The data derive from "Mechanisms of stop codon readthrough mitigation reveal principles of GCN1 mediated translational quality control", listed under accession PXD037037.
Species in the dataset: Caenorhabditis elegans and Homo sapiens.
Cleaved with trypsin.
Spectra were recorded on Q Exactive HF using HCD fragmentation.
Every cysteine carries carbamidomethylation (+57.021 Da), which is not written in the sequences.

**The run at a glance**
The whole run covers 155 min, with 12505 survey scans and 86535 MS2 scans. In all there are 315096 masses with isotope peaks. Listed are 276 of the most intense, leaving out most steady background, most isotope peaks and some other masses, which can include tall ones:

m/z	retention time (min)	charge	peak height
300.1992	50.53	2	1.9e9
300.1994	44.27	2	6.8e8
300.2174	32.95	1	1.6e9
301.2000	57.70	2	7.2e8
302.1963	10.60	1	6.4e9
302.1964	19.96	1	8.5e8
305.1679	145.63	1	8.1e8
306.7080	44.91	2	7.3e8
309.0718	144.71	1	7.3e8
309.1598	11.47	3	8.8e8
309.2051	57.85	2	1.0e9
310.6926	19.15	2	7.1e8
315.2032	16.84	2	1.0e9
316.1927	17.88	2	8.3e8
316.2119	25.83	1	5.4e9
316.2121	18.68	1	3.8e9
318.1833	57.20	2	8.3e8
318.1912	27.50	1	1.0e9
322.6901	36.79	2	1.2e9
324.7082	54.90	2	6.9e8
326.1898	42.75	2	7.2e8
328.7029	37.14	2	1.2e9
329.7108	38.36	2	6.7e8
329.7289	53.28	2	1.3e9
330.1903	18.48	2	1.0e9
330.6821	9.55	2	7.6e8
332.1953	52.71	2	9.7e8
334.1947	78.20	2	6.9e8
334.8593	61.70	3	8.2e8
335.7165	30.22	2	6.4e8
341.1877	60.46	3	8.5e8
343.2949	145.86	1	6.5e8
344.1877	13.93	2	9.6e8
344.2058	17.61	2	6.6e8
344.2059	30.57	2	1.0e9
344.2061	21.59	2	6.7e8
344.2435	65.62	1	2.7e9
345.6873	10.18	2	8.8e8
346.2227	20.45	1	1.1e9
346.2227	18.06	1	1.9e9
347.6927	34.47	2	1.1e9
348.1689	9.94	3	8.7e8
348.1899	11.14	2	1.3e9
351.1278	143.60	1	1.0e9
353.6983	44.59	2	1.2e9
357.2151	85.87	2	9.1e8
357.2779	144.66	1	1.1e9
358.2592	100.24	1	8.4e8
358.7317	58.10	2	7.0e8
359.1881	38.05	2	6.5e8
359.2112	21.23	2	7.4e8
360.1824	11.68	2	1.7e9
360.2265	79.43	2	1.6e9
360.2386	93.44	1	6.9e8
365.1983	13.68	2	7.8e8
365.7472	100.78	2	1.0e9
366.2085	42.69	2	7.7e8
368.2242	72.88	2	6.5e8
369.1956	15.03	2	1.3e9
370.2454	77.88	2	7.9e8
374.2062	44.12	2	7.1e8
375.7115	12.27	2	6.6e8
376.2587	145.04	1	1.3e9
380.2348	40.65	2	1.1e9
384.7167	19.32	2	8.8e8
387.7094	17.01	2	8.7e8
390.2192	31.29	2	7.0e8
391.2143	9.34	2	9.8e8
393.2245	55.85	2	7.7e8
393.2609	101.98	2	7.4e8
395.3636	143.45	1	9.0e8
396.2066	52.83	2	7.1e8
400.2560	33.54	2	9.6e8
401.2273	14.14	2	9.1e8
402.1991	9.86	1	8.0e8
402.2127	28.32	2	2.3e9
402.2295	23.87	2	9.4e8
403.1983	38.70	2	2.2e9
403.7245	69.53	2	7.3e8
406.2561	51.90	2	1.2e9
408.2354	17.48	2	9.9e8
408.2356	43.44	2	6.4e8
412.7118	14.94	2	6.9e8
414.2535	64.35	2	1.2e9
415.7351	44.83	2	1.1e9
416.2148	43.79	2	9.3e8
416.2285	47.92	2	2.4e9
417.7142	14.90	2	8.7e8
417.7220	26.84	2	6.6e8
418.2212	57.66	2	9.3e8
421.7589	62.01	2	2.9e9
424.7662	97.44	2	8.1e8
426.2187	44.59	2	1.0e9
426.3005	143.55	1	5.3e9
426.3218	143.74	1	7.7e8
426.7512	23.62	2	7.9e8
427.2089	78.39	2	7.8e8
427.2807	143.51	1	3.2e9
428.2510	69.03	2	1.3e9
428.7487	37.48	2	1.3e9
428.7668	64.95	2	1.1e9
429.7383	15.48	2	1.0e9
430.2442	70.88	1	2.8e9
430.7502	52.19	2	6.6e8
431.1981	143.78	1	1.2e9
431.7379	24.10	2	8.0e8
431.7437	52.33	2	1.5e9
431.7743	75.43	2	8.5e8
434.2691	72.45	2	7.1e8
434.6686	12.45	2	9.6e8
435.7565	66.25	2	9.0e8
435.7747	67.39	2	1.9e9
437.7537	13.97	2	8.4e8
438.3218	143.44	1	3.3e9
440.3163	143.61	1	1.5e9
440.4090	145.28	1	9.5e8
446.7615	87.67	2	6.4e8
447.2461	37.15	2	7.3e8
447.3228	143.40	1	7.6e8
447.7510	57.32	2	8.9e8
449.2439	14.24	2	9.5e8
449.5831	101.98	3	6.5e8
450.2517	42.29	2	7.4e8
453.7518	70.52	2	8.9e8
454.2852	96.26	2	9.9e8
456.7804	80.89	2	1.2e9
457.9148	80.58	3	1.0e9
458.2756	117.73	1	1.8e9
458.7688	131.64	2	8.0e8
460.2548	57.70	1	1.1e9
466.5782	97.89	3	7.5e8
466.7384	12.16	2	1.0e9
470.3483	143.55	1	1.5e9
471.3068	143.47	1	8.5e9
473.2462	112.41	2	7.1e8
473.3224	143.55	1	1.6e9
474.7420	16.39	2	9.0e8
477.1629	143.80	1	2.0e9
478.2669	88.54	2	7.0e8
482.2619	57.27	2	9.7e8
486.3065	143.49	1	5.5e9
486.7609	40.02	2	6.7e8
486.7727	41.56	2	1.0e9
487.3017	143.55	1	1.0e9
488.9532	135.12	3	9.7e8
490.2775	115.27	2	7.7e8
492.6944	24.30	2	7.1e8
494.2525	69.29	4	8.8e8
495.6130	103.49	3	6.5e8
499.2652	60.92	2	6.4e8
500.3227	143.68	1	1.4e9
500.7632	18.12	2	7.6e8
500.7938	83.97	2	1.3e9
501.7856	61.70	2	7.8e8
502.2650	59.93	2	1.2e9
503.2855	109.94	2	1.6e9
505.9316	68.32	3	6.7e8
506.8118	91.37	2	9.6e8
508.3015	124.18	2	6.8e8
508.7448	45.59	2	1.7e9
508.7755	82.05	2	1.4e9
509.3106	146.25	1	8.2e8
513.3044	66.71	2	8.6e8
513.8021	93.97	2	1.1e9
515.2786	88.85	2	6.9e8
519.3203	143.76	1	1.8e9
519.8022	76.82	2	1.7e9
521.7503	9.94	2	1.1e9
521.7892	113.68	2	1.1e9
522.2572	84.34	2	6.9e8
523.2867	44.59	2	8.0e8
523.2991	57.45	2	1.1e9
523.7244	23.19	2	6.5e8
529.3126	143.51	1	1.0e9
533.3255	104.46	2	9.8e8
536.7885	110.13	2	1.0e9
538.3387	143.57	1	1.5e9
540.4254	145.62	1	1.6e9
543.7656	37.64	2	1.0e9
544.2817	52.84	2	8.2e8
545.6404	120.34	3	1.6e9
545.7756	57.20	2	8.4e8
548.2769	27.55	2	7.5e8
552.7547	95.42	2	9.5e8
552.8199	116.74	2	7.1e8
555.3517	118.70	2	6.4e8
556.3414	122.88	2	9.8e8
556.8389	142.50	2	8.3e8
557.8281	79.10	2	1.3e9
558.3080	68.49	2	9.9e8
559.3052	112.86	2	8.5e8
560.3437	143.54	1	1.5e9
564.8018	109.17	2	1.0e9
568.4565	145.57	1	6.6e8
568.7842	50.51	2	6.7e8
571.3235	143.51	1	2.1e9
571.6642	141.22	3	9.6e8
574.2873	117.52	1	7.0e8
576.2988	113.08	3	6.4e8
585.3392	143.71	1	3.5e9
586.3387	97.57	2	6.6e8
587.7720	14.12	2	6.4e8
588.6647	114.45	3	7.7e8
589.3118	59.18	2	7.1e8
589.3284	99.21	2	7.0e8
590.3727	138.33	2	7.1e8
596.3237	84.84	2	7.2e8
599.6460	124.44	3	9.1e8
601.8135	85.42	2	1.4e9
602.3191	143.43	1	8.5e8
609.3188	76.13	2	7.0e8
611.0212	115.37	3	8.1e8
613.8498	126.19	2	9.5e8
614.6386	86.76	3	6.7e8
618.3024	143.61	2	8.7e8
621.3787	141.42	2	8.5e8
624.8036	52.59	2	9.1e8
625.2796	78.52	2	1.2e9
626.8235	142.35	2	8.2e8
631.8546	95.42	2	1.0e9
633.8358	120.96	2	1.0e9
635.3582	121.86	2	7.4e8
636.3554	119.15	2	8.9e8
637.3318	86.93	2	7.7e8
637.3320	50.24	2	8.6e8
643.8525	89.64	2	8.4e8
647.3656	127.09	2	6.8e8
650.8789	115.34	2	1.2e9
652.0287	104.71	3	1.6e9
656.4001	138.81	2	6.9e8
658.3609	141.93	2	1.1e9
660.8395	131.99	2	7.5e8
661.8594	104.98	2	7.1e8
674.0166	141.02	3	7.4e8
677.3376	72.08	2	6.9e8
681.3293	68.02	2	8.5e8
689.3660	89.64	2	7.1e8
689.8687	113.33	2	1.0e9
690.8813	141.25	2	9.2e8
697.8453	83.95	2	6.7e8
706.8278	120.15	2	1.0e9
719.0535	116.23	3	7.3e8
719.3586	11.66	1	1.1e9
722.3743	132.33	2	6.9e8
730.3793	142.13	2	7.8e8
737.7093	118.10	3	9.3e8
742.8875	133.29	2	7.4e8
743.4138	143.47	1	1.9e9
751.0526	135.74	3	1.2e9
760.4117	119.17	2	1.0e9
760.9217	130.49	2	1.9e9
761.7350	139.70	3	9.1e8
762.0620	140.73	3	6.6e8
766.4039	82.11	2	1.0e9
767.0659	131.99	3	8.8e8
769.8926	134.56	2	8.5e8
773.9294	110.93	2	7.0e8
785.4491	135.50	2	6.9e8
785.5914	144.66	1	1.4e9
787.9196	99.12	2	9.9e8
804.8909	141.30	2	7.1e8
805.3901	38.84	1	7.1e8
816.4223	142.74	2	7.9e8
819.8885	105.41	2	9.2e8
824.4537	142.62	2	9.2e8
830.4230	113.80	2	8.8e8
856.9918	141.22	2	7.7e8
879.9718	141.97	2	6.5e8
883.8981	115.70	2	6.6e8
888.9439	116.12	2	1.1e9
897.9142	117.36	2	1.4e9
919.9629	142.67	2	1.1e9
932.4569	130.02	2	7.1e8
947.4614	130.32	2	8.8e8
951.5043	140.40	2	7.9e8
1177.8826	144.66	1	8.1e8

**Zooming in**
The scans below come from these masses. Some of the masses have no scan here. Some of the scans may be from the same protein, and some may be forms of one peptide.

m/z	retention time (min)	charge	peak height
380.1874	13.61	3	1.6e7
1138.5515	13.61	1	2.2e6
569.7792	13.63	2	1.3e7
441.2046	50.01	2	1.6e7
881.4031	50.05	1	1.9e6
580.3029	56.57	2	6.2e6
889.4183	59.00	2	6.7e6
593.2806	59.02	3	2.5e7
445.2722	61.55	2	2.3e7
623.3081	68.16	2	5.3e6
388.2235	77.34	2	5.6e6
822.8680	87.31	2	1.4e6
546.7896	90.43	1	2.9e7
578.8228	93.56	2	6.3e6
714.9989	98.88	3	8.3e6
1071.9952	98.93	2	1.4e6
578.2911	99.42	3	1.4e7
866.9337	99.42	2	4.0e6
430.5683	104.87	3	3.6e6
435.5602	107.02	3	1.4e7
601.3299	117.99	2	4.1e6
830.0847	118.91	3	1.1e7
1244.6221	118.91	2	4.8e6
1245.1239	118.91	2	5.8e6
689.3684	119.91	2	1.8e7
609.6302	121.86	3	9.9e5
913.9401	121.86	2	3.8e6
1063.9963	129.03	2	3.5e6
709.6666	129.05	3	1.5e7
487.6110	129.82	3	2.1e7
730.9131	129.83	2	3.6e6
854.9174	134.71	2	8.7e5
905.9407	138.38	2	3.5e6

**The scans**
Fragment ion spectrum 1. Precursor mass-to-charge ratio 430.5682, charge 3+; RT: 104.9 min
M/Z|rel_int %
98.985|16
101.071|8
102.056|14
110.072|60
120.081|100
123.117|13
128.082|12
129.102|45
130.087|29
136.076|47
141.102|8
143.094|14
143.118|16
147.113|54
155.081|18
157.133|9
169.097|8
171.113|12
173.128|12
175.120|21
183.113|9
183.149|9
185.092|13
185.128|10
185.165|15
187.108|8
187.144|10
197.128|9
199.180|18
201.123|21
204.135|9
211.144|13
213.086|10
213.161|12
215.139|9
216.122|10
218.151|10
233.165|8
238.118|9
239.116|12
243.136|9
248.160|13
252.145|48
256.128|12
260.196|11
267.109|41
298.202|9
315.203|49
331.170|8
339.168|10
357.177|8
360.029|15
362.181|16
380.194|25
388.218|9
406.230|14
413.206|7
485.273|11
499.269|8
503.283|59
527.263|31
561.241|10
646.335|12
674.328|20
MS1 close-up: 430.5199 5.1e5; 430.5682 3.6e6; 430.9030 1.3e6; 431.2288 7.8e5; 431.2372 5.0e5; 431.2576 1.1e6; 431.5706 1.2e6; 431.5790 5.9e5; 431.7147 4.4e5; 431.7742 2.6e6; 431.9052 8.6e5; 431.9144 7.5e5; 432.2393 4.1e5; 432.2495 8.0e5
Identified fragments: 102.056 is immonium E, 110.072 is immonium H, 120.081 is immonium F, 129.102 is y1-H2O, 130.087 is y1-NH3, 147.113 is y1, 155.081 is internal-PG, 183.149 is internal-IP-CO, 211.144 is internal-IP, 238.118 is internal-PGT-H2O, 239.116 is a2, 243.136 is y5-H2O 2+, 248.160 is y2, 252.145 is y5 2+, 256.128 is internal-PGT, 267.109 is b2, 357.177 is internal-PGTT, 362.181 is b3-H2O, 380.194 is b3, 388.218 is y4-H2O, 406.230 is y4, 485.273 is y5-H2O, 499.269 is a4, 503.283 is y5, 527.263 is b4, 646.335 is a5, 674.328 is b5
Putative peptide: HEIFFIPGTTK, probability 99%
From: DRBM domain-containing protein (rde-4, G5EBF5)

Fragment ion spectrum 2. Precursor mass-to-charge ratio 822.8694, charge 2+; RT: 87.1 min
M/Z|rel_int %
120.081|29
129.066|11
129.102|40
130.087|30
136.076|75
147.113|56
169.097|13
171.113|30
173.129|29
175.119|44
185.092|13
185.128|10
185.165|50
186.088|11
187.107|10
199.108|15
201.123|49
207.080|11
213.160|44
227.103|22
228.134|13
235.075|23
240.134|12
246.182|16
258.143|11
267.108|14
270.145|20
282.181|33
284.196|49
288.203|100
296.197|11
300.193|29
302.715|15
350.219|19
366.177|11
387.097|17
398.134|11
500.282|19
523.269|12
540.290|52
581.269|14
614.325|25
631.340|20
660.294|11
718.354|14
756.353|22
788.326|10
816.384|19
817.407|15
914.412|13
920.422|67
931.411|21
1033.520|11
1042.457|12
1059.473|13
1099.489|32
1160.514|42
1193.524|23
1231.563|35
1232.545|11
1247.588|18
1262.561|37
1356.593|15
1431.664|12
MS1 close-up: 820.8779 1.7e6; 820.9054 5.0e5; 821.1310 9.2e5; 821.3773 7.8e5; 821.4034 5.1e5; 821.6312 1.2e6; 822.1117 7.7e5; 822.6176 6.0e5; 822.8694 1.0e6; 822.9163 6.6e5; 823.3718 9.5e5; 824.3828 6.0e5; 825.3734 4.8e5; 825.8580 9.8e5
Identified fragments: 129.102 is y1-H2O, 130.087 is y1-NH3, 136.076 is immonium Y, 147.113 is y1, 207.080 is a2, 235.075 is b2, 246.182 is y2, 398.134 is b3, 1247.588 is y11
Putative peptide: M[Oxidation]SYGDGQCELEIVK, probability 90%
From: Glyoxalase 1 (glod-4, Q09253)
Probably mixed in: VLSLATQDSDNPDLR (2+), giving 175.119 is y1, 213.160 is b2, 288.203 is y2, 300.193 is b3, 500.282 is y4, 614.325 is y5, 816.384 is y7, 931.411 is y8, 1059.473 is y9, 1160.514 is y10, 1231.563 is y11, 1431.664 is y13

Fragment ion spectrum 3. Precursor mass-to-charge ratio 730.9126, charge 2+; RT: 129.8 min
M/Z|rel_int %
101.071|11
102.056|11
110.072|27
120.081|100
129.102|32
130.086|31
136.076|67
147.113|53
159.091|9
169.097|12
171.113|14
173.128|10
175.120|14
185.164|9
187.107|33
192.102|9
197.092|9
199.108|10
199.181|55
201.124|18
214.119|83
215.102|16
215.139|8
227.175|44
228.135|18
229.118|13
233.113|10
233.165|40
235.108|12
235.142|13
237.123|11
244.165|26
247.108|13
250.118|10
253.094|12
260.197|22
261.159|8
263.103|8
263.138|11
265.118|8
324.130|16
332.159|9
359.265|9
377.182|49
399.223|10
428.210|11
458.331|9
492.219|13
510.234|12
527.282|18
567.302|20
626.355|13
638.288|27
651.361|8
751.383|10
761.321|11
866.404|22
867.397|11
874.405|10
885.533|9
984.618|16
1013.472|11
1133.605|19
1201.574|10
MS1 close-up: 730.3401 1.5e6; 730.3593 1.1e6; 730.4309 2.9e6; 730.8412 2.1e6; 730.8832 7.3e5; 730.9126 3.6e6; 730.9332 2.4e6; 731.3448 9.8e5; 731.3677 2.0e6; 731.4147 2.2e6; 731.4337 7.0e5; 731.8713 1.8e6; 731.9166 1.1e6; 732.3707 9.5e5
Identified fragments: 110.072 is immonium H, 120.081 is immonium F, 129.102 is y1-H2O, 130.086 is y1-NH3, 136.076 is immonium Y, 147.113 is y1, 199.181 is a2, 227.175 is b2, 260.197 is y2, 567.302 is y9 2+, 761.321 is internal-PTFHYD, 1133.605 is y9
Putative peptide: LLTPTFHYDILK, probability 90%
From: CYtochrome P450 family (cyp-31a3, Q9N574)

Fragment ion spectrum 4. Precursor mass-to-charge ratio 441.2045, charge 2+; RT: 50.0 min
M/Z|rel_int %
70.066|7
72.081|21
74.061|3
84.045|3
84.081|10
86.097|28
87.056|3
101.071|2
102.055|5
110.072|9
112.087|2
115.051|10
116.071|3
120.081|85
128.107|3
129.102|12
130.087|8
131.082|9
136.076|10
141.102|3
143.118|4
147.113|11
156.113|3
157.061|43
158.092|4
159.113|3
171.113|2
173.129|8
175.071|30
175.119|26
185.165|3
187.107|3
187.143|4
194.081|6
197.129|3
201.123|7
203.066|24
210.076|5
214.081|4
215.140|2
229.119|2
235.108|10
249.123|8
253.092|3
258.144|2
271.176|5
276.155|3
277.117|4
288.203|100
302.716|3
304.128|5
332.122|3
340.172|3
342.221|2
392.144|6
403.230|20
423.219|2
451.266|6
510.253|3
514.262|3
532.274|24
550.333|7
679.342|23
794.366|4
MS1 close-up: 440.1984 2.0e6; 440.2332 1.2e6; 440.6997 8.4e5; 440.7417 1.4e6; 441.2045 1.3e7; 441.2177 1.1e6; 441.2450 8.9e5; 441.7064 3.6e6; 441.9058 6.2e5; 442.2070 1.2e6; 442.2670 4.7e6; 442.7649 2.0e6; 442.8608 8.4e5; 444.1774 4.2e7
Identified fragments: 84.045 is immonium E-H2O, 86.097 is immonium L/I, 102.055 is immonium E, 112.087 is immonium R-NH3, 120.081 is immonium F, 158.092 is y1-NH3, 175.071 is a2, 175.119 is y1, 201.123 is internal-DI-CO, 203.066 is b2, 229.119 is internal-DI, 249.123 is internal-FE-CO, 271.176 is y2-NH3, 277.117 is internal-FE, 288.203 is y2, 332.122 is b3-H2O, 340.172 is y5 2+, 392.144 is internal-DFE, 403.230 is y3, 514.262 is y4-H2O, 532.274 is y4, 679.342 is y5, 794.366 is y6
Putative peptide: SDFEDIR, probability 99%
From: Glutamate carboxypeptidase 2 homolog (gcp-2.1, P91406)

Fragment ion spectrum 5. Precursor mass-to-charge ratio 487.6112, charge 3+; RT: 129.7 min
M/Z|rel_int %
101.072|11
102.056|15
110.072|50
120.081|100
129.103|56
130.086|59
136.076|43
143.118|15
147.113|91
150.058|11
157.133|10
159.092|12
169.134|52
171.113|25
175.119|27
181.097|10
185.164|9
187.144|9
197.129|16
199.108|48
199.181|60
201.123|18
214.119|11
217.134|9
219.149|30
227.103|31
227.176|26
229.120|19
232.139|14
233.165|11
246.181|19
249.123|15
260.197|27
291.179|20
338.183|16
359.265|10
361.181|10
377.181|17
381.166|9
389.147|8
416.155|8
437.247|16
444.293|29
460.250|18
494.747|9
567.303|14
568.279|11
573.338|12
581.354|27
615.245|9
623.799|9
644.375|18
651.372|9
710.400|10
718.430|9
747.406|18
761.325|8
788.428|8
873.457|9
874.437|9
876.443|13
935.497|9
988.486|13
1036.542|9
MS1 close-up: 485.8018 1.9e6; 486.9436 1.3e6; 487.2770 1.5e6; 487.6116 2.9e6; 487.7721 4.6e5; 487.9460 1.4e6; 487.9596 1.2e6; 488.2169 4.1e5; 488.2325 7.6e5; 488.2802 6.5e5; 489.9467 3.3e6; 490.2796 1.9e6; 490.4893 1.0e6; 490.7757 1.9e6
The same neutral mass as scan 3, at another charge and at about the same time. The peaks in common include that scan's b2, y1, y2 and y9 2+.
Identified fragments: 110.072 is immonium H, 120.081 is immonium F, 129.103 is y1-H2O, 130.086 is y1-NH3, 136.076 is immonium Y, 147.113 is y1, 187.144 is y3 2+, 199.181 is a2, 227.176 is b2, 260.197 is y2, 416.155 is internal-HYD, 567.303 is y9 2+, 651.372 is y5, 761.325 is internal-PTFHYD, 788.428 is y6, 935.497 is y7, 1036.542 is y8
Putative peptide: LLTPTFHYDILK, probability 99%
From: CYtochrome P450 family (cyp-31a3, Q9N574)

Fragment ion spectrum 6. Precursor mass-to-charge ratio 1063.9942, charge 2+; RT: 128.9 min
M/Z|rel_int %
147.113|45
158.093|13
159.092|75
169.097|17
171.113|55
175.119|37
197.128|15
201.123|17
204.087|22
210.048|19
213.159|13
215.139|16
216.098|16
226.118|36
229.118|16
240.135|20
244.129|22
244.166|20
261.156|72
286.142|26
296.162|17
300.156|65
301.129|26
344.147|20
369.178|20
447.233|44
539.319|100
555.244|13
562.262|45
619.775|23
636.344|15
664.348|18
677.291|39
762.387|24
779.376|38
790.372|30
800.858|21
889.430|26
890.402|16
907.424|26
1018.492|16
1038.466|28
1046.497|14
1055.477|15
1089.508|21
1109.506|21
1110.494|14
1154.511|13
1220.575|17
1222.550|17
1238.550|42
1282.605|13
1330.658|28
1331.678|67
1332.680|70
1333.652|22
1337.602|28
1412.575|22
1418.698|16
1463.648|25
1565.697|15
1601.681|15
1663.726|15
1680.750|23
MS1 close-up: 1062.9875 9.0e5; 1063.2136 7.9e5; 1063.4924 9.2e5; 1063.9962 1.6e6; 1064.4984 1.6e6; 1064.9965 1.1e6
Identified fragments: 147.113 is y1, 159.092 is immonium W, 171.113 is b2, 201.123 is internal-VE-CO, 213.159 is internal-VL, 229.118 is internal-VE, 244.129 is y2-NH3, 261.156 is y2, 300.156 is b3, 301.129 is internal-WN, 344.147 is internal-LDD, 447.233 is y3, 562.262 is y4, 619.775 is b11 2+, 636.344 is a6, 664.348 is b6, 677.291 is y5, 779.376 is b7, 790.372 is y6, 800.858 is y13 2+, 889.430 is y7, 890.402 is b8-NH3, 907.424 is b8, 1018.492 is y8, 1038.466 is b9, 1055.477 is p-NH3 2+, 1089.508 is y9, 1109.506 is b10, 1220.575 is y10, 1238.550 is b11, 1337.602 is b12, 1463.648 is y12, 1663.726 is b15-NH3, 1680.750 is b15
Putative peptide: AVELNHDQMAEVLDDWNK, probability 99%
From: 6-phosphogluconate dehydrogenase, decarboxylating (T25B9.9, Q17761)

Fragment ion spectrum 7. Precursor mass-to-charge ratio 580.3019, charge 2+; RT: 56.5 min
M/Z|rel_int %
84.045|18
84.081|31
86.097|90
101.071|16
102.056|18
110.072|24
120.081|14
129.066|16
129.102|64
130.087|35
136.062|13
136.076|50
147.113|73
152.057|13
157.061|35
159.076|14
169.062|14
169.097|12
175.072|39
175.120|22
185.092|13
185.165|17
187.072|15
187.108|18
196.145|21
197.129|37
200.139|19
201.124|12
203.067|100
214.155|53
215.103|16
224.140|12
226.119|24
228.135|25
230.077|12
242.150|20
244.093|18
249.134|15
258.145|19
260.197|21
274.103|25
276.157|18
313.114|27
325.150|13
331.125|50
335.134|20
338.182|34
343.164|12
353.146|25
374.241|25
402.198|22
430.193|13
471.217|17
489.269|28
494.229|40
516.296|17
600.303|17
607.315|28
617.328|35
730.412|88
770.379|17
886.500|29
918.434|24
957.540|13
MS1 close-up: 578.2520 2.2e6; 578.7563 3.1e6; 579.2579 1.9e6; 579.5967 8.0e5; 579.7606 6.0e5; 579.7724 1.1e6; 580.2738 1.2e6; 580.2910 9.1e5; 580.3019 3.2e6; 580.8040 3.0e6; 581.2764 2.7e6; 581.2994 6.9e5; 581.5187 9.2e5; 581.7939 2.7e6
Identified fragments: 84.045 is immonium Q-NH3, 84.081 is immonium K-NH3, 86.097 is immonium L/I, 101.071 is immonium Q, 129.066 is internal-AG, 129.102 is y1-H2O, 130.087 is y1-NH3, 147.113 is y1, 159.076 is internal-DA-CO, 175.072 is a2, 187.072 is internal-DA, 200.139 is internal-NI-CO, 203.067 is b2, 214.155 is internal-IQ-CO, 228.135 is internal-NI, 230.077 is internal-DN, 242.150 is internal-IQ, 244.093 is internal-QD, 260.197 is y2, 274.103 is b3, 313.114 is b4-H2O, 331.125 is b4, 343.164 is internal-DNI, 374.241 is y3, 402.198 is a5, 430.193 is b5, 471.217 is internal-IQDN, 489.269 is y4, 600.303 is y5-NH3, 617.328 is y5, 730.412 is y6, 886.500 is y8, 957.540 is y9
Putative peptide: SDAGVIQDNIK, probability 99%
From: Glutamate carboxypeptidase 2 homolog (gcp-2.1, P91406)

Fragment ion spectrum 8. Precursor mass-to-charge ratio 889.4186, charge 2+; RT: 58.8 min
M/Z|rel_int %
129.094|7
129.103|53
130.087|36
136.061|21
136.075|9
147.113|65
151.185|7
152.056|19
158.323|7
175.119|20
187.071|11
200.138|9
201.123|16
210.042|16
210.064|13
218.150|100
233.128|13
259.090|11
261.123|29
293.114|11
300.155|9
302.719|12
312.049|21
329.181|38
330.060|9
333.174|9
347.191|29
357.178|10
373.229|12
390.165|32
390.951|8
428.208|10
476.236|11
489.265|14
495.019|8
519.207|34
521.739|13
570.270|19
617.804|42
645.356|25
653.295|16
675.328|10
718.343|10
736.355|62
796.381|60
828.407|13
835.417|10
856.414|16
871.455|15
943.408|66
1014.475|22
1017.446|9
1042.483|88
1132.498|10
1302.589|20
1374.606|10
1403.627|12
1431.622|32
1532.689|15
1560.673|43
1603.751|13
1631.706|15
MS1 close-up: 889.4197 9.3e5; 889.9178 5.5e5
Identified fragments: 129.103 is y1-H2O, 130.087 is y1-NH3, 136.075 is immonium Y, 147.113 is y1, 187.071 is b2, 200.138 is y2-H2O, 201.123 is y2-NH3, 218.150 is y2, 233.128 is internal-PY-CO, 259.090 is internal-EE, 261.123 is internal-PY, 293.114 is internal-YE, 300.155 is b3, 329.181 is y3-H2O, 347.191 is y3, 390.165 is internal-PYE, 476.236 is y4, 519.207 is internal-PYEE, 521.739 is b9 2+, 570.270 is b10 2+, 617.804 is y10 2+, 675.328 is y11 2+, 718.343 is y6-H2O, 736.355 is y6, 796.381 is y13 2+, 835.417 is y7, 943.408 is b8, 1014.475 is a9, 1042.483 is b9, 1302.589 is b11, 1431.622 is b12, 1532.689 is a13, 1560.673 is b13, 1631.706 is b14
Putative peptide: ADLEDQRDVPYEEAK, probability 99%
From: Ras-related protein Rab-14 (rab-14, Q93874)

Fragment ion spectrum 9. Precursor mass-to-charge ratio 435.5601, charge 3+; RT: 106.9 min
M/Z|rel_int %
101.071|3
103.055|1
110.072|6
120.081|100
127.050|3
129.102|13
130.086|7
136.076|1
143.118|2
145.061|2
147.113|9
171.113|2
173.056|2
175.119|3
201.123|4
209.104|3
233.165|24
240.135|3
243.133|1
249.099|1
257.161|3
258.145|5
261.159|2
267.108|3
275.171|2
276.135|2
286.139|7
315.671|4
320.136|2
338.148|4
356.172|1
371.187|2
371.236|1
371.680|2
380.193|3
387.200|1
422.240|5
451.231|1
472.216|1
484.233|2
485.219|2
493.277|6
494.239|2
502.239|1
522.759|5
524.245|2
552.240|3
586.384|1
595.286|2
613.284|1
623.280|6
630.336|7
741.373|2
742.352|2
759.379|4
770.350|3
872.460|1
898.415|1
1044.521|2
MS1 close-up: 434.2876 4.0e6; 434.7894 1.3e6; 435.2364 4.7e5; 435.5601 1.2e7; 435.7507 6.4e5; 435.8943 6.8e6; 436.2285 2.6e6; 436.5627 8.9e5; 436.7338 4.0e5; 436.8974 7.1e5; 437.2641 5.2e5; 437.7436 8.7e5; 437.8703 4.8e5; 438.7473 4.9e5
Identified fragments: 101.071 is immonium Q, 110.072 is immonium H, 120.081 is immonium F, 129.102 is y1-H2O, 130.086 is y1-NH3, 143.118 is internal-LG-CO, 145.061 is internal-GD-CO, 147.113 is y1, 171.113 is internal-LG, 173.056 is internal-GD, 209.104 is internal-HA, 233.165 is a2, 243.133 is internal-IE, 249.099 is internal-EH-H2O, 257.161 is y2-H2O, 258.145 is y2-NH3, 261.159 is b2, 267.108 is internal-EH, 275.171 is y2, 276.135 is internal-FQ, 286.139 is internal-LGD, 315.671 is y5 2+, 320.136 is internal-EHA-H2O, 338.148 is internal-EHA, 356.172 is internal-HAF, 371.187 is y6-H2O 2+, 371.680 is y6-NH3 2+, 380.193 is y6 2+, 422.240 is y3, 451.231 is internal-IEHA, 484.233 is internal-HAFQ, 493.277 is y4, 522.759 is y9 2+, 630.336 is y5, 741.373 is y6-H2O, 742.352 is y6-NH3, 759.379 is y6, 872.460 is y7
Putative peptide: FLGDIEHAFQK, probability 99%
From: 6-phosphogluconate dehydrogenase, decarboxylating (T25B9.9, Q17761)

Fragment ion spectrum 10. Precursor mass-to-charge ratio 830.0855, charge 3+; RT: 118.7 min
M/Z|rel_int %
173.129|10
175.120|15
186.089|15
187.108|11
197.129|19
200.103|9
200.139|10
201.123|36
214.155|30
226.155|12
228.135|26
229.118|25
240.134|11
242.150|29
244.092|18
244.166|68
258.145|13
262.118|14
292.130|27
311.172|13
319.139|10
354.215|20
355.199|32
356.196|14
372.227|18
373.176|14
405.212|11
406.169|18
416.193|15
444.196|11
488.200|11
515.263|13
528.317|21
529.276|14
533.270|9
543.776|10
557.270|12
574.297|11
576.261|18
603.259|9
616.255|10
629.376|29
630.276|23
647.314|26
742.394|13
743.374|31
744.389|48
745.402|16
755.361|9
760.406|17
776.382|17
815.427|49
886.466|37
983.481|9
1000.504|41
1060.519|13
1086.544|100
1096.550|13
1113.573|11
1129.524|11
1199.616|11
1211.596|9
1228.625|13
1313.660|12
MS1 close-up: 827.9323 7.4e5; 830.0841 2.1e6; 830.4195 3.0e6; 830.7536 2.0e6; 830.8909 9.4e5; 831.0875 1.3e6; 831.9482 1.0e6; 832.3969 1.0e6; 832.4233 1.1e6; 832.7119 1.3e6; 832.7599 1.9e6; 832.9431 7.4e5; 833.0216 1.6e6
Identified fragments: 173.129 is internal-SL-CO, 186.089 is internal-NA, 200.139 is internal-NI-CO, 201.123 is internal-SL, 214.155 is a2, 226.155 is y2-H2O, 228.135 is internal-NI, 229.118 is internal-LD, 240.134 is internal-GSL-H2O, 242.150 is b2, 244.092 is internal-QD, 244.166 is y2, 258.145 is internal-GSL, 292.130 is internal-YQ, 354.215 is y3-H2O, 355.199 is y3-NH3, 356.196 is internal-QNI, 372.227 is y3, 405.212 is b3, 406.169 is internal-YQN, 515.263 is b4-H2O, 528.317 is y5, 533.270 is b4, 630.276 is b5-NH3, 647.314 is b5, 742.394 is b6-H2O, 743.374 is y15 2+, 744.389 is y7, 760.406 is b6, 815.427 is y8, 886.466 is y9, 983.481 is y10-NH3, 1000.504 is y10, 1060.519 is b9, 1096.550 is y11-NH3, 1113.573 is y11, 1129.524 is b10-H2O, 1211.596 is y12-NH3, 1228.625 is y12
Putative peptide: QIYQNIQDGSLDLNAADTGVQPK, probability 99%
From: Ras-related protein Rab-14 (rab-14, Q93874)

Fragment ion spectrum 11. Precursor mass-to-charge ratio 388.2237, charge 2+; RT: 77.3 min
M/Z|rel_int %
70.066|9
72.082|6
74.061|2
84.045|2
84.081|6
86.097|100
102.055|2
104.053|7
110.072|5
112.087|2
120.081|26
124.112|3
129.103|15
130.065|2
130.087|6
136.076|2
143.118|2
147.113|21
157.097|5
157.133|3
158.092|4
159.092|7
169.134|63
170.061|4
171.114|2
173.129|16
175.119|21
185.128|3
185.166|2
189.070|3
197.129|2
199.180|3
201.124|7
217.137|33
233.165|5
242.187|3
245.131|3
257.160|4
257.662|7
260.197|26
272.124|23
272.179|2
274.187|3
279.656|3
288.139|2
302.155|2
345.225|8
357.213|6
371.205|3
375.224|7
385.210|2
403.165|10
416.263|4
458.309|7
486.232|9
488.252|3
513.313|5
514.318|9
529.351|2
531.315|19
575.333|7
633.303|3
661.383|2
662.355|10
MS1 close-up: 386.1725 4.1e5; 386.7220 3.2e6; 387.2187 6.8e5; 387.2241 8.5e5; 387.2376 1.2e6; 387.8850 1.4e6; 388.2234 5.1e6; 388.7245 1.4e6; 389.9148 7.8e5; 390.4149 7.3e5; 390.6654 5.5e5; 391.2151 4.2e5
Identified fragments: 72.082 is immonium V, 84.081 is immonium K-NH3, 86.097 is immonium L/I, 104.053 is immonium M, 129.103 is y1-H2O, 130.087 is y1-NH3, 147.113 is y1, 157.097 is internal-GV, 189.070 is internal-MG, 217.137 is a2, 242.187 is y2-H2O, 245.131 is b2, 260.197 is y2, 272.124 is internal-GVD, 288.139 is internal-MGV, 302.155 is b3, 357.213 is y3-H2O, 375.224 is y3, 385.210 is internal-GVDI, 403.165 is internal-MGVD, 531.315 is y5, 662.355 is y6
Putative peptide: LMGVDIK, probability 99%
From: Glutamate carboxypeptidase 2 homolog (gcp-2.1, P91406)

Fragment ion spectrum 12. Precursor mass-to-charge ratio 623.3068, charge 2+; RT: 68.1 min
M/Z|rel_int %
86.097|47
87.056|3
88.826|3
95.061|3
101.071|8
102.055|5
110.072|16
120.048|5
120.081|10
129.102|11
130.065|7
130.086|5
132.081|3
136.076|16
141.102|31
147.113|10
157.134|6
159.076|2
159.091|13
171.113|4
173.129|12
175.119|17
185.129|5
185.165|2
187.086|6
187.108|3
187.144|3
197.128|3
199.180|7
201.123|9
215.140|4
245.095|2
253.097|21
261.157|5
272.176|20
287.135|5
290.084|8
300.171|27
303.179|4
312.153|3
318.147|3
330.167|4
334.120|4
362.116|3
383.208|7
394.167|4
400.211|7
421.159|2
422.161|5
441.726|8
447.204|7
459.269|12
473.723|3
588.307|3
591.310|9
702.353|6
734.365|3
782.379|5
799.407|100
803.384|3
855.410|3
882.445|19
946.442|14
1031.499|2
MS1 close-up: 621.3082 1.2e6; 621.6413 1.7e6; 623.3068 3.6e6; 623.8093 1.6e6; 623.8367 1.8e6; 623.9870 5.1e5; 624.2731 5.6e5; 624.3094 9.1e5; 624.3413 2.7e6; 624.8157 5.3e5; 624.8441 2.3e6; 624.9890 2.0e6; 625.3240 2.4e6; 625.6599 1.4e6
Identified fragments: 86.097 is immonium L/I, 87.056 is immonium N, 101.071 is immonium Q, 102.055 is immonium E, 159.091 is immonium W, 175.119 is y1, 245.095 is internal-M[Oxidation]P, 272.176 is a2, 300.171 is b2, 303.179 is y2, 334.120 is internal-WM[Oxidation], 383.208 is b3-CH4SO, 400.211 is y7 2+, 441.726 is y8-CH4SO 2+, 447.204 is b3, 459.269 is y4, 473.723 is y8 2+, 588.307 is y5, 591.310 is p-CH4SO 2+, 702.353 is y6, 782.379 is y7-NH3, 799.407 is y7, 882.445 is y8-CH4SO, 946.442 is y8
Putative peptide: IWM[Oxidation]PNEGVQR, probability 99%
From: Glutamate carboxypeptidase 2 homolog (gcp-2.1, P91406)

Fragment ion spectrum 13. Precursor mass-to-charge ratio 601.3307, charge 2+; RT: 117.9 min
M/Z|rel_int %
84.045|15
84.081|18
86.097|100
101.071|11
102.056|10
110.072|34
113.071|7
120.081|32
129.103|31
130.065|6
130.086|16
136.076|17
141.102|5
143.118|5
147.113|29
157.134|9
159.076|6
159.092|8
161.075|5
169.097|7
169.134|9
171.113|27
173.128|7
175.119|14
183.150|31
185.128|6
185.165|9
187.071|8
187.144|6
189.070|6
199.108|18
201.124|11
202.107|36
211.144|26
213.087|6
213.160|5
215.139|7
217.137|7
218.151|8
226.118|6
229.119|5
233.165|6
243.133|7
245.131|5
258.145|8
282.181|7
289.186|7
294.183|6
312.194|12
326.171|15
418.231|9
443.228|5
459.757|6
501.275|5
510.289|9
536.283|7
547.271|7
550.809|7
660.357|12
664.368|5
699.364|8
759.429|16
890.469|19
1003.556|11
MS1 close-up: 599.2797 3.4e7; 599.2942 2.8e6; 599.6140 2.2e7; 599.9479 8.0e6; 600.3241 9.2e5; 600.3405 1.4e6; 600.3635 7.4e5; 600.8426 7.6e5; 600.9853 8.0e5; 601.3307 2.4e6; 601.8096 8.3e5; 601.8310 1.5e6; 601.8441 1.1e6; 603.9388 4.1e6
Identified fragments: 84.045 is immonium E-H2O, 84.081 is immonium K-NH3, 86.097 is immonium L/I, 102.056 is immonium E, 129.103 is y1-H2O, 130.086 is y1-NH3, 147.113 is y1, 171.113 is a2, 199.108 is b2, 201.124 is y2-NH3, 218.151 is y2, 289.186 is y3, 294.183 is b3-H2O, 312.194 is b3, 418.231 is y4, 443.228 is b4, 547.271 is y5, 550.809 is y10 2+, 660.357 is y6, 759.429 is y7, 890.469 is y8, 1003.556 is y9
Putative peptide: TPLMVLEEAAK, probability 99%
From: DRBM domain-containing protein (rde-4, G5EBF5)

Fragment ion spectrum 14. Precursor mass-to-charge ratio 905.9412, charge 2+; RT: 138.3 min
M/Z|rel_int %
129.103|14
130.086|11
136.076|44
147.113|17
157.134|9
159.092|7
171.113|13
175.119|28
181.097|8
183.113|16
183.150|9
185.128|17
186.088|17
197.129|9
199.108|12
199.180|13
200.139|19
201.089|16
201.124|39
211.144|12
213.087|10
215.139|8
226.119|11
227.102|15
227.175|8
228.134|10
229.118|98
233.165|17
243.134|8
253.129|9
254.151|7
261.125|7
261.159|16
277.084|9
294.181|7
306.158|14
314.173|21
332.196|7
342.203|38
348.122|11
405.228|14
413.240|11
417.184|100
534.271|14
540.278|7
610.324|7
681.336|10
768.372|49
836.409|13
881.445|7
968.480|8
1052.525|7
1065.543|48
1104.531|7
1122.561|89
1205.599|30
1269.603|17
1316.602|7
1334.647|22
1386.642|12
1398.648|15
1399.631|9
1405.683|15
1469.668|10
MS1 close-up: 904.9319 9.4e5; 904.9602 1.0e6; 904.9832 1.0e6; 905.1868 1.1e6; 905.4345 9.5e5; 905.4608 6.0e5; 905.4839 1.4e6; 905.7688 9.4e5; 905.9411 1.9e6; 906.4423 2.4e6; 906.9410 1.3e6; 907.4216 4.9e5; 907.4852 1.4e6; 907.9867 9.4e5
Identified fragments: 157.134 is internal-LA-CO, 175.119 is y1, 185.128 is internal-LA, 201.089 is internal-AE, 201.124 is a2, 215.139 is internal-EL-CO, 229.118 is b2, 243.134 is internal-EL, 277.084 is internal-EM[Oxidation], 306.158 is y2, 314.173 is internal-ELA, 342.203 is b3, 348.122 is internal-AEM[Oxidation], 405.228 is y3, 413.240 is b4, 534.271 is y4, 681.336 is y5, 768.372 is y6, 881.445 is y7, 968.480 is y8, 1065.543 is y9, 1122.561 is y10, 1205.599 is y11-CH4SO, 1269.603 is y11, 1334.647 is y12-CH4SO, 1398.648 is y12, 1405.683 is y13-CH4SO, 1469.668 is y13
Putative peptide: VELAEM[Oxidation]GPSISFEVMR, probability 99%
From: Ribosome production factor 2 homolog (Y54E10A.10, Q9N3F0)

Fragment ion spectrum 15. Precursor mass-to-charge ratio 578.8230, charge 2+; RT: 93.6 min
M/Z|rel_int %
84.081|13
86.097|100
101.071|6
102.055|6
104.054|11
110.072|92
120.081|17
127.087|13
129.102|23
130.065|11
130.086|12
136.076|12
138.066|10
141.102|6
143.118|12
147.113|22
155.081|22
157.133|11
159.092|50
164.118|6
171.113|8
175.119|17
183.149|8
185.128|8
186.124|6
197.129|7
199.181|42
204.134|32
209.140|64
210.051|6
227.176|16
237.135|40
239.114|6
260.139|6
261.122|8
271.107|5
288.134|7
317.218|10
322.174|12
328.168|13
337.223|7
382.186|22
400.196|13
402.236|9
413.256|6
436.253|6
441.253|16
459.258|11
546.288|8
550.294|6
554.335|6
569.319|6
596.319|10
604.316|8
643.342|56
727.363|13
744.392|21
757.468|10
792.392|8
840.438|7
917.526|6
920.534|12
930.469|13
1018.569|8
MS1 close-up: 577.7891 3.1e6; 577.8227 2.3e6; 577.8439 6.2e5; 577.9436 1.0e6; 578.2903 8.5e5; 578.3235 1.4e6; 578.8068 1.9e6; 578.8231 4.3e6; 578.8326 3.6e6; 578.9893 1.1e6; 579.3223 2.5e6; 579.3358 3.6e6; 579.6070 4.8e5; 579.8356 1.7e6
Identified fragments: 84.081 is immonium K-NH3, 86.097 is immonium L/I, 129.102 is y1-H2O, 130.086 is y1-NH3, 147.113 is y1, 159.092 is immonium W, 199.181 is a2, 227.176 is b2, 322.174 is y7 2+, 402.236 is y4, 413.256 is b3, 459.258 is y5, 546.288 is y6, 643.342 is y7, 727.363 is y8-NH3, 744.392 is y8, 930.469 is y9
Putative peptide: LLWTPSGPASK, probability 99%
From: Phosphatidic acid phosphatase type 2/haloperoxidase domain-containing protein (plpp-1.1, H2KZD2)

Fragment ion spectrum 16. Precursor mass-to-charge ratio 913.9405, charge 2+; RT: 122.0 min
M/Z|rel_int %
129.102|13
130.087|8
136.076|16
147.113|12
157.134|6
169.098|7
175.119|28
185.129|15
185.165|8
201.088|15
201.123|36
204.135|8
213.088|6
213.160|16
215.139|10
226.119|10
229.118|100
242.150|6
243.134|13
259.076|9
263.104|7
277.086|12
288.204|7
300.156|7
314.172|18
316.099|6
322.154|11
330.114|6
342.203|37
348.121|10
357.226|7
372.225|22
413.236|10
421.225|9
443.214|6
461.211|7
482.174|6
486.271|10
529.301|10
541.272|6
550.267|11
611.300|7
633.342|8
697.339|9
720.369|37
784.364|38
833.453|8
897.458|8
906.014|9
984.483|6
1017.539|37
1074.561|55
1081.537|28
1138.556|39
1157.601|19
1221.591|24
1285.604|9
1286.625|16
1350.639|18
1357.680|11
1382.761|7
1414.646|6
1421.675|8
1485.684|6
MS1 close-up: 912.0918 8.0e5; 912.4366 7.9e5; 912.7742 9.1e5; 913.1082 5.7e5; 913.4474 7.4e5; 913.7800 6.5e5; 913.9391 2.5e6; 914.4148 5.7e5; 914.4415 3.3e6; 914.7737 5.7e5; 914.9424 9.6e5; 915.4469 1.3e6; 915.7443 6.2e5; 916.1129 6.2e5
Relative to scan 14, the neutral mass is about 16.00 Da heavier. The peaks in common include scan 14's b2, b3, b4 and y1. Shifted by that mass: that scan's y2 to 322.154, y3 to 421.225, y4 to 550.267, y5 to 697.339, y6 to 784.364.
Identified fragments: 157.134 is internal-LA-CO, 175.119 is y1, 185.129 is internal-LA, 201.088 is internal-AE, 201.123 is a2, 215.139 is internal-EL-CO, 229.118 is b2, 243.134 is internal-EL, 259.076 is internal-EM[Oxidation]-H2O, 277.086 is internal-EM[Oxidation], 314.172 is internal-ELA, 322.154 is y2, 330.114 is internal-AEM[Oxidation]-H2O, 342.203 is b3, 348.121 is internal-AEM[Oxidation], 357.226 is y3-CH4SO, 413.236 is b4, 421.225 is y3, 443.214 is internal-ELAE, 461.211 is internal-LAEM[Oxidation], 486.271 is y4-CH4SO, 541.272 is y9 2+, 550.267 is y4, 633.342 is y5-CH4SO, 697.339 is y5, 720.369 is y6-CH4SO, 784.364 is y6, 833.453 is y7-CH4SO, 897.458 is y7, 984.483 is y8, 1017.539 is y9-CH4SO, 1074.561 is y10-CH4SO, 1081.537 is y9, 1138.556 is y10, 1221.591 is y11-CH4SO, 1285.604 is y11, 1350.639 is y12-CH4SO, 1414.646 is y12, 1421.675 is y13-CH4SO, 1485.684 is y13
Putative peptide: VELAEM[Oxidation]GPSISFEVM[Oxidation]R, probability 99%
From: Ribosome production factor 2 homolog (Y54E10A.10, Q9N3F0)

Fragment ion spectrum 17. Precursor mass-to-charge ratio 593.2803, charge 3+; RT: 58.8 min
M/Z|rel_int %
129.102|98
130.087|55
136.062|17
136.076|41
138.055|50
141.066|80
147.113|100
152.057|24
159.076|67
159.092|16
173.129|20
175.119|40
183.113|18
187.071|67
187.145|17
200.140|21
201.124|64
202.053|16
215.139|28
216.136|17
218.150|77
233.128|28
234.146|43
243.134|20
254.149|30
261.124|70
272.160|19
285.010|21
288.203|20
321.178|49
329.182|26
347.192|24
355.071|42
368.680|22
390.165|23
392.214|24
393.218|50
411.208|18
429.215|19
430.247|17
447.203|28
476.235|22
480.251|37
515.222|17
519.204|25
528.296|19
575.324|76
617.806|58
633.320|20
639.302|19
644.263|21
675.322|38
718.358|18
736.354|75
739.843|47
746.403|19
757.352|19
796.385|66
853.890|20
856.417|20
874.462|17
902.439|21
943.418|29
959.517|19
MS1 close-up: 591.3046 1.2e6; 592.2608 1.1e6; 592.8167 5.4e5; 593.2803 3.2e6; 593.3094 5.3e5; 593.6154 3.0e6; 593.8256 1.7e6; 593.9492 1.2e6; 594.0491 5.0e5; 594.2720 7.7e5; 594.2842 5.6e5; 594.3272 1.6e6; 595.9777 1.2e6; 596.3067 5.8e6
The same neutral mass as scan 8, in a different charge state and at about the same time. The peaks in common include that scan's y1, y2, y3, y4, y6, y10 2+, y11 2+ and y13 2+.
Identified fragments: 129.102 is y1-H2O, 130.087 is y1-NH3, 136.076 is immonium Y, 147.113 is y1, 159.076 is a2, 187.071 is b2, 200.140 is y2-H2O, 201.124 is y2-NH3, 215.139 is internal-LE-CO, 218.150 is y2, 233.128 is internal-PY-CO, 243.134 is internal-LE, 261.124 is internal-PY, 272.160 is a3, 329.182 is y3-H2O, 347.192 is y3, 368.680 is y6 2+, 390.165 is internal-PYE, 476.235 is y4, 515.222 is internal-DQRD, 617.806 is y10 2+, 639.302 is y5, 675.322 is y11 2+, 736.354 is y6, 739.843 is y12 2+, 796.385 is y13 2+, 853.890 is y14 2+, 943.418 is b8
Putative peptide: ADLEDQRDVPYEEAK, probability 99%
From: Ras-related protein Rab-14 (rab-14, Q93874)

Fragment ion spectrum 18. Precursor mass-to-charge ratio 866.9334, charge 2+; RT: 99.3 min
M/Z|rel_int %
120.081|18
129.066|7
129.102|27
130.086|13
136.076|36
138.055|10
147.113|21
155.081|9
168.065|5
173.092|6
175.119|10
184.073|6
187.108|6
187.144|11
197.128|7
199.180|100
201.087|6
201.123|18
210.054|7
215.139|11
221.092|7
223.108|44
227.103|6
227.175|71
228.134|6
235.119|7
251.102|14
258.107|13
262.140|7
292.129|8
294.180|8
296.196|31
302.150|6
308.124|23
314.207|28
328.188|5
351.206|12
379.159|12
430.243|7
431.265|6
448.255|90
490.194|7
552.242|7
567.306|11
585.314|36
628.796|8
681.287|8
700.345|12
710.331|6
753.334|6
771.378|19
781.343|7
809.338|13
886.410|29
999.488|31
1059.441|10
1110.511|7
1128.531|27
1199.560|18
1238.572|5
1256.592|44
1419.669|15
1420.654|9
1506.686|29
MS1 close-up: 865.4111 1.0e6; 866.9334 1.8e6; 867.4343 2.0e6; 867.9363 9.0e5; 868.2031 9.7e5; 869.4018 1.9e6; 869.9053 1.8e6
Identified fragments: 120.081 is immonium F, 129.066 is internal-GA, 129.102 is y1-H2O, 130.086 is y1-NH3, 136.076 is immonium Y, 147.113 is y1, 155.081 is internal-PG, 173.092 is internal-AE-CO, 199.180 is a2, 201.087 is internal-AE, 201.123 is internal-LS, 221.092 is internal-YG, 223.108 is internal-SY-CO, 227.175 is b2, 235.119 is internal-HP, 251.102 is internal-SY, 258.107 is internal-GAE, 292.129 is internal-YGA, 294.180 is y2, 296.196 is b3-H2O, 302.150 is internal-PGF, 308.124 is internal-SYG, 314.207 is b3, 351.206 is y3, 379.159 is internal-SYGA, 430.243 is y4-H2O, 448.255 is y4, 585.314 is y5, 628.796 is y12 2+, 700.345 is y6, 710.331 is y13 2+, 771.378 is y7, 886.410 is y8, 999.488 is y9, 1128.531 is y10, 1199.560 is y11, 1238.572 is y12-H2O, 1256.592 is y12, 1506.686 is y14
Putative peptide: ILSYGAELDADHPGFK, probability 99%
From: Phenylalanine-4-hydroxylase (pah-1, P90925) (or a close relative)

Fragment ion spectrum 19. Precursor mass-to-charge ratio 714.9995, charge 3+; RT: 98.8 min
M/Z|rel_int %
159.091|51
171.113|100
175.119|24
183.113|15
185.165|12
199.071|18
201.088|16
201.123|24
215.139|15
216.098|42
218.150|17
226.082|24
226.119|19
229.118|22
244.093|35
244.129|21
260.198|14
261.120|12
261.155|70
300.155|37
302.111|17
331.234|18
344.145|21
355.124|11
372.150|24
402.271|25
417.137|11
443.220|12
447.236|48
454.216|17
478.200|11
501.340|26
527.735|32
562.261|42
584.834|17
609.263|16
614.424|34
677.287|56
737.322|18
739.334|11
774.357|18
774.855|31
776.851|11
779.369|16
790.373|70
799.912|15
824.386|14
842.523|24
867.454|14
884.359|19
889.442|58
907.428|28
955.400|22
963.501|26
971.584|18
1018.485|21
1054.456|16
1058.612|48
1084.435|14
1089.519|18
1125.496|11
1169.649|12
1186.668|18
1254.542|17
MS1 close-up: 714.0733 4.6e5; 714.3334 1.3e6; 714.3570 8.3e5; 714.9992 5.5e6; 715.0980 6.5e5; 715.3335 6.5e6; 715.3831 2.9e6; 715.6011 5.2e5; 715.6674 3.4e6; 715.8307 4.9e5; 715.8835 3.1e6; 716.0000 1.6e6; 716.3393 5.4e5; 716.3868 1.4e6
Against scan 6, the neutral mass is about 16.00 Da heavier. The peaks in common include that scan's y2, y3, y4, y5, y6, y7, y8 and y9. Shifted by that mass: scan 6's b9 to 1054.456, b10 to 1125.496, b11 to 1254.542.
Identified fragments: 159.091 is immonium W, 171.113 is b2, 201.088 is internal-AE, 201.123 is internal-VE-CO, 216.098 is internal-DQ-CO, 229.118 is internal-VE, 244.093 is internal-DQ, 244.129 is y2-NH3, 261.155 is y2, 300.155 is b3, 302.111 is internal-DW, 344.145 is internal-LDD, 417.137 is internal-DDW, 447.236 is y3, 454.216 is b8 2+, 527.735 is b9 2+, 562.261 is y4, 677.287 is y5, 779.369 is b7, 790.373 is y6, 889.442 is y7, 907.428 is b8, 1018.485 is y8, 1054.456 is b9, 1089.519 is y9, 1125.496 is b10, 1254.542 is b11
Putative peptide: AVELNHDQM[Oxidation]AEVLDDWNK, probability 99%
From: 6-phosphogluconate dehydrogenase, decarboxylating (T25B9.9, Q17761)

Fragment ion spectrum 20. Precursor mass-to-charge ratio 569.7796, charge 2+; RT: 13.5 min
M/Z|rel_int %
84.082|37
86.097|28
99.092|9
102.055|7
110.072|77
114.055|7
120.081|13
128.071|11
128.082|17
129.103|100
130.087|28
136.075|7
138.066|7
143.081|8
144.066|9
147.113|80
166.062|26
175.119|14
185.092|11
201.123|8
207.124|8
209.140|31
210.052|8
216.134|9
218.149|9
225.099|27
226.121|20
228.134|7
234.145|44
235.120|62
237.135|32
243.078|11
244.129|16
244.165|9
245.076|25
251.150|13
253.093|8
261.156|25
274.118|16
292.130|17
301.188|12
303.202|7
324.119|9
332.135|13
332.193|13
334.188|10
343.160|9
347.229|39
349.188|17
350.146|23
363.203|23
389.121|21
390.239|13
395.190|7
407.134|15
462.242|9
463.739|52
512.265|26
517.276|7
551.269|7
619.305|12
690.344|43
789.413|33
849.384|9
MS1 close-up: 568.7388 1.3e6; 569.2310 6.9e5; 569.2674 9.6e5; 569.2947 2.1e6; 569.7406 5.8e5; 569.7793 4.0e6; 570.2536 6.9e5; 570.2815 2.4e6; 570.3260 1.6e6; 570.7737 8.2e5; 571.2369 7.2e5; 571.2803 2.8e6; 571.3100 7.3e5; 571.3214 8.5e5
Identified fragments: 84.082 is immonium K-NH3, 102.055 is immonium E, 110.072 is immonium H, 129.103 is y1-H2O, 130.087 is y1-NH3, 147.113 is y1, 185.092 is a2, 228.134 is internal-VAG, 244.129 is y2-NH3, 261.156 is y2, 332.135 is b3-H2O, 332.193 is y3, 334.188 is internal-PHV, 350.146 is b3, 463.739 is y9 2+, 512.265 is y10 2+, 619.305 is y6, 690.344 is y7, 789.413 is y8
Putative peptide: DPHVAGTEANK, probability 99%
From: Glutamate carboxypeptidase 2 homolog (gcp-2.1, P91406)

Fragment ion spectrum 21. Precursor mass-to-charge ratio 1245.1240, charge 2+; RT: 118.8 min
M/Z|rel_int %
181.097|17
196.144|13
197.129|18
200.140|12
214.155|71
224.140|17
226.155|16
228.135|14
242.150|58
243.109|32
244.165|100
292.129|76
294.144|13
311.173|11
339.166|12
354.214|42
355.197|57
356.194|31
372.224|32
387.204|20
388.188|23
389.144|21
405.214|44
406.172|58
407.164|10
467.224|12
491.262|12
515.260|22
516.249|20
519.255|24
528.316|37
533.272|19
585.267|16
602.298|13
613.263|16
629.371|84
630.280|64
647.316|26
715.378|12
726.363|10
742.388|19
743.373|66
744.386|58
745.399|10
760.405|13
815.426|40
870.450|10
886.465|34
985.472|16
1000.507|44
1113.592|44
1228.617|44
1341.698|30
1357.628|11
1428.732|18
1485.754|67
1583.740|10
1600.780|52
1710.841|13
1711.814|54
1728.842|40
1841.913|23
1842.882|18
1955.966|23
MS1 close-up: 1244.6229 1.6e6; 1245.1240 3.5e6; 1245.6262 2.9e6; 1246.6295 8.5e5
Identified fragments: 200.140 is internal-NI-CO, 214.155 is a2, 224.140 is b2-H2O, 226.155 is y2-H2O, 228.135 is internal-NI, 242.150 is b2, 243.109 is internal-QN, 244.165 is y2, 292.129 is internal-YQ, 354.214 is y3-H2O, 355.197 is y3-NH3, 356.194 is internal-QNI, 372.224 is y3, 387.204 is b3-H2O, 388.188 is b3-NH3, 405.214 is b3, 406.172 is internal-YQN, 515.260 is b4-H2O, 516.249 is b4-NH3, 519.255 is internal-IYQN, 528.316 is y5, 533.272 is b4, 647.316 is b5, 742.388 is b6-H2O, 744.386 is y7, 760.405 is b6, 815.426 is y8, 870.450 is b7-H2O, 886.465 is y9, 985.472 is b8-H2O, 1000.507 is y10, 1113.592 is y11, 1228.617 is y12, 1341.698 is y13, 1357.628 is b12-H2O, 1428.732 is y14, 1485.754 is y15, 1600.780 is y16, 1710.841 is y17-H2O, 1711.814 is y17-NH3, 1728.842 is y17, 1841.913 is y18, 1955.966 is y19
Putative peptide: QIYQNIQDGSLDLNAADTGVQPK as its M+1 isotope, probability 99%
From: Ras-related protein Rab-14 (rab-14, Q93874)

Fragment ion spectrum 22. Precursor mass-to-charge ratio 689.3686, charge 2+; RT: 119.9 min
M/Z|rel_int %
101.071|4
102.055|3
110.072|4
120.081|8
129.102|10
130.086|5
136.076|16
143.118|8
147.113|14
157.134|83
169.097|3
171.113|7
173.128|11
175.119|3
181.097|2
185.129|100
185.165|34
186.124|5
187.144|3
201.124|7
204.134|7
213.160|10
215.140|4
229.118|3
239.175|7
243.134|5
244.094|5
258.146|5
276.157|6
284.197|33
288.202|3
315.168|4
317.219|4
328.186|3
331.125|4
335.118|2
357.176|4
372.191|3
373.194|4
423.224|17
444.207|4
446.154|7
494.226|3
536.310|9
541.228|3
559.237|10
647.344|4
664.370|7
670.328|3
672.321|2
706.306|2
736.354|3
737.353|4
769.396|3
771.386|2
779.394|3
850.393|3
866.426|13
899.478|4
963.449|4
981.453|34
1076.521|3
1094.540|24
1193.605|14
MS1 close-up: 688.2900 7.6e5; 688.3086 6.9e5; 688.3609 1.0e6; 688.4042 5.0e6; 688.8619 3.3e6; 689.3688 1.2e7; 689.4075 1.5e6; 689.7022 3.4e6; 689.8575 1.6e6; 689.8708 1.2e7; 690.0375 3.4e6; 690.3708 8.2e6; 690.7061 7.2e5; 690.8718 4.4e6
Identified fragments: 101.071 is immonium Q, 102.055 is immonium E, 120.081 is immonium F, 129.102 is y1-H2O, 130.086 is y1-NH3, 147.113 is y1, 157.134 is a2, 185.129 is b2, 185.165 is internal-IV-CO, 201.124 is internal-ID-CO, 213.160 is internal-IV, 229.118 is internal-ID, 244.094 is internal-DQ, 258.146 is y2-H2O, 276.157 is y2, 284.197 is b3, 328.186 is internal-VID, 331.125 is internal-SDQ, 357.176 is internal-DQL, 423.224 is y3, 444.207 is internal-SDQL, 446.154 is internal-DSDQ, 536.310 is y4, 647.344 is y5-NH3, 664.370 is y5, 779.394 is y6, 866.426 is y7, 963.449 is y8-H2O, 981.453 is y8, 1076.521 is y9-H2O, 1094.540 is y9, 1193.605 is y10
Putative peptide: AIVIDSDQLFEK, probability 99%
From: Glyoxalase 1 (glod-4, Q09253)

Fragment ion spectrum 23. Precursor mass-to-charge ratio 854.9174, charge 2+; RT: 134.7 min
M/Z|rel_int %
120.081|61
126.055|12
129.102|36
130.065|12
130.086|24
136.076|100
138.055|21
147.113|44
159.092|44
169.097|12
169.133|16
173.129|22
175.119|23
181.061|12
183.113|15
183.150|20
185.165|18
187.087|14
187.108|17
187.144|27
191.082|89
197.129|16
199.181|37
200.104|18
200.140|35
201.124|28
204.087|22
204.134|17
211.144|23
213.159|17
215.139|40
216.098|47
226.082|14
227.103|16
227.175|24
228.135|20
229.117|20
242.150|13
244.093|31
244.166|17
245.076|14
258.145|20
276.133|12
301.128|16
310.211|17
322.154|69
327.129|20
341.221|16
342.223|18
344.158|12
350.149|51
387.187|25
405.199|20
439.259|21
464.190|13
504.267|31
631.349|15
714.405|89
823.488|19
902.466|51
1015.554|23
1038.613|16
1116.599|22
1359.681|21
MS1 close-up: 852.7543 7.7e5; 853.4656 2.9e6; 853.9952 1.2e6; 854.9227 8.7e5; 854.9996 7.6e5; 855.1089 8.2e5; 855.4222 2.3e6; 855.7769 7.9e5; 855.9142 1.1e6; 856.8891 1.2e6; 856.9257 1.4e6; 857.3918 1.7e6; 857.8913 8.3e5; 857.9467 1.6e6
Identified fragments: 129.102 is y1-H2O, 130.086 is y1-NH3, 136.076 is immonium Y, 147.113 is y1, 159.092 is immonium W, 258.145 is y2-H2O, 310.211 is internal-PIV, 322.154 is a2, 350.149 is b2, 387.187 is y3-H2O, 405.199 is y3, 439.259 is internal-PIVE, 464.190 is b3, 504.267 is y4, 714.405 is y6, 902.466 is y8, 1015.554 is y9, 1116.599 is y10, 1359.681 is y12
Putative peptide: YWNETLGMPIVEEK, probability 99%
From: Glyoxalase 1 (glod-4, Q09253)

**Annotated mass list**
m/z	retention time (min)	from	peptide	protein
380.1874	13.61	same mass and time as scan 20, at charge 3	DPHVAGTEANK	gcp-2.1
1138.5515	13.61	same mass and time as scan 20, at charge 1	DPHVAGTEANK	gcp-2.1
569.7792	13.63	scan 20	DPHVAGTEANK	gcp-2.1
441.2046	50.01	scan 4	SDFEDIR	gcp-2.1
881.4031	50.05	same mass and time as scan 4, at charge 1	SDFEDIR	gcp-2.1
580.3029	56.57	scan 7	SDAGVIQDNIK	gcp-2.1
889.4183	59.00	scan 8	ADLEDQRDVPYEEAK	rab-14
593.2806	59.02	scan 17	ADLEDQRDVPYEEAK	rab-14
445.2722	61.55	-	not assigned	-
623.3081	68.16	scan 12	IWM[Oxidation]PNEGVQR	gcp-2.1
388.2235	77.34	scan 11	LMGVDIK	gcp-2.1
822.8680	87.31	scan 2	M[Oxidation]SYGDGQCELEIVK	glod-4
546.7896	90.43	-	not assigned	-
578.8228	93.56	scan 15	LLWTPSGPASK	plpp-1.1
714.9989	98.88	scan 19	AVELNHDQM[Oxidation]AEVLDDWNK	T25B9.9
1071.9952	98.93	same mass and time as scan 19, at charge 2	AVELNHDQM[Oxidation]AEVLDDWNK	T25B9.9
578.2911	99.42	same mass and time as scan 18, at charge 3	ILSYGAELDADHPGFK	pah-1 (or a close relative)
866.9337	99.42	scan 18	ILSYGAELDADHPGFK	pah-1 (or a close relative)
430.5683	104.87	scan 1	HEIFFIPGTTK	rde-4
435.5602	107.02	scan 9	FLGDIEHAFQK	T25B9.9
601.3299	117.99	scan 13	TPLMVLEEAAK	rde-4
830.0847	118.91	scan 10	QIYQNIQDGSLDLNAADTGVQPK	rab-14
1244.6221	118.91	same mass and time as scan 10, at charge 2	QIYQNIQDGSLDLNAADTGVQPK	rab-14
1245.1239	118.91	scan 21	QIYQNIQDGSLDLNAADTGVQPK as its M+1 isotope	rab-14
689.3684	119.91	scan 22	AIVIDSDQLFEK	glod-4
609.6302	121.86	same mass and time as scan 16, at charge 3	VELAEM[Oxidation]GPSISFEVM[Oxidation]R	Y54E10A.10
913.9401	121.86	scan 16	VELAEM[Oxidation]GPSISFEVM[Oxidation]R	Y54E10A.10
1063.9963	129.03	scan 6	AVELNHDQMAEVLDDWNK	T25B9.9
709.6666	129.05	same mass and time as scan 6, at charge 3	AVELNHDQMAEVLDDWNK	T25B9.9
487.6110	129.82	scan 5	LLTPTFHYDILK	cyp-31a3
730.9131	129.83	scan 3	LLTPTFHYDILK	cyp-31a3
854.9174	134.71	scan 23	YWNETLGMPIVEEK	glod-4
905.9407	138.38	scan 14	VELAEM[Oxidation]GPSISFEVMR	Y54E10A.10

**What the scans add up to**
- Scans 1 and 13: 2 peptides of DRBM domain-containing protein (rde-4, G5EBF5). These scans cover residues 43-53 and 110-120 of its 385 residues.
- Scans 2, 22 and 23: 3 peptides of Glyoxalase 1 (glod-4, Q09253). These scans cover residues 87-98, 149-162 and 168-181 of its 281 residues.
- Scans 4, 7, 11, 12 and 20: 5 peptides of Glutamate carboxypeptidase 2 homolog (gcp-2.1, P91406). These scans cover residues 63-73, 87-97, 198-204, 256-265 and 634-640 of its 770 residues.
- Scans 6, 9 and 19: 2 peptides of 6-phosphogluconate dehydrogenase, decarboxylating (T25B9.9, Q17761). These scans cover residues 207-224 and 373-383 of its 484 residues.
- Scans 8, 10, 17 and 21: 2 peptides of Ras-related protein Rab-14 (rab-14, Q93874). These scans cover residues 126-140 and 171-193 of its 210 residues.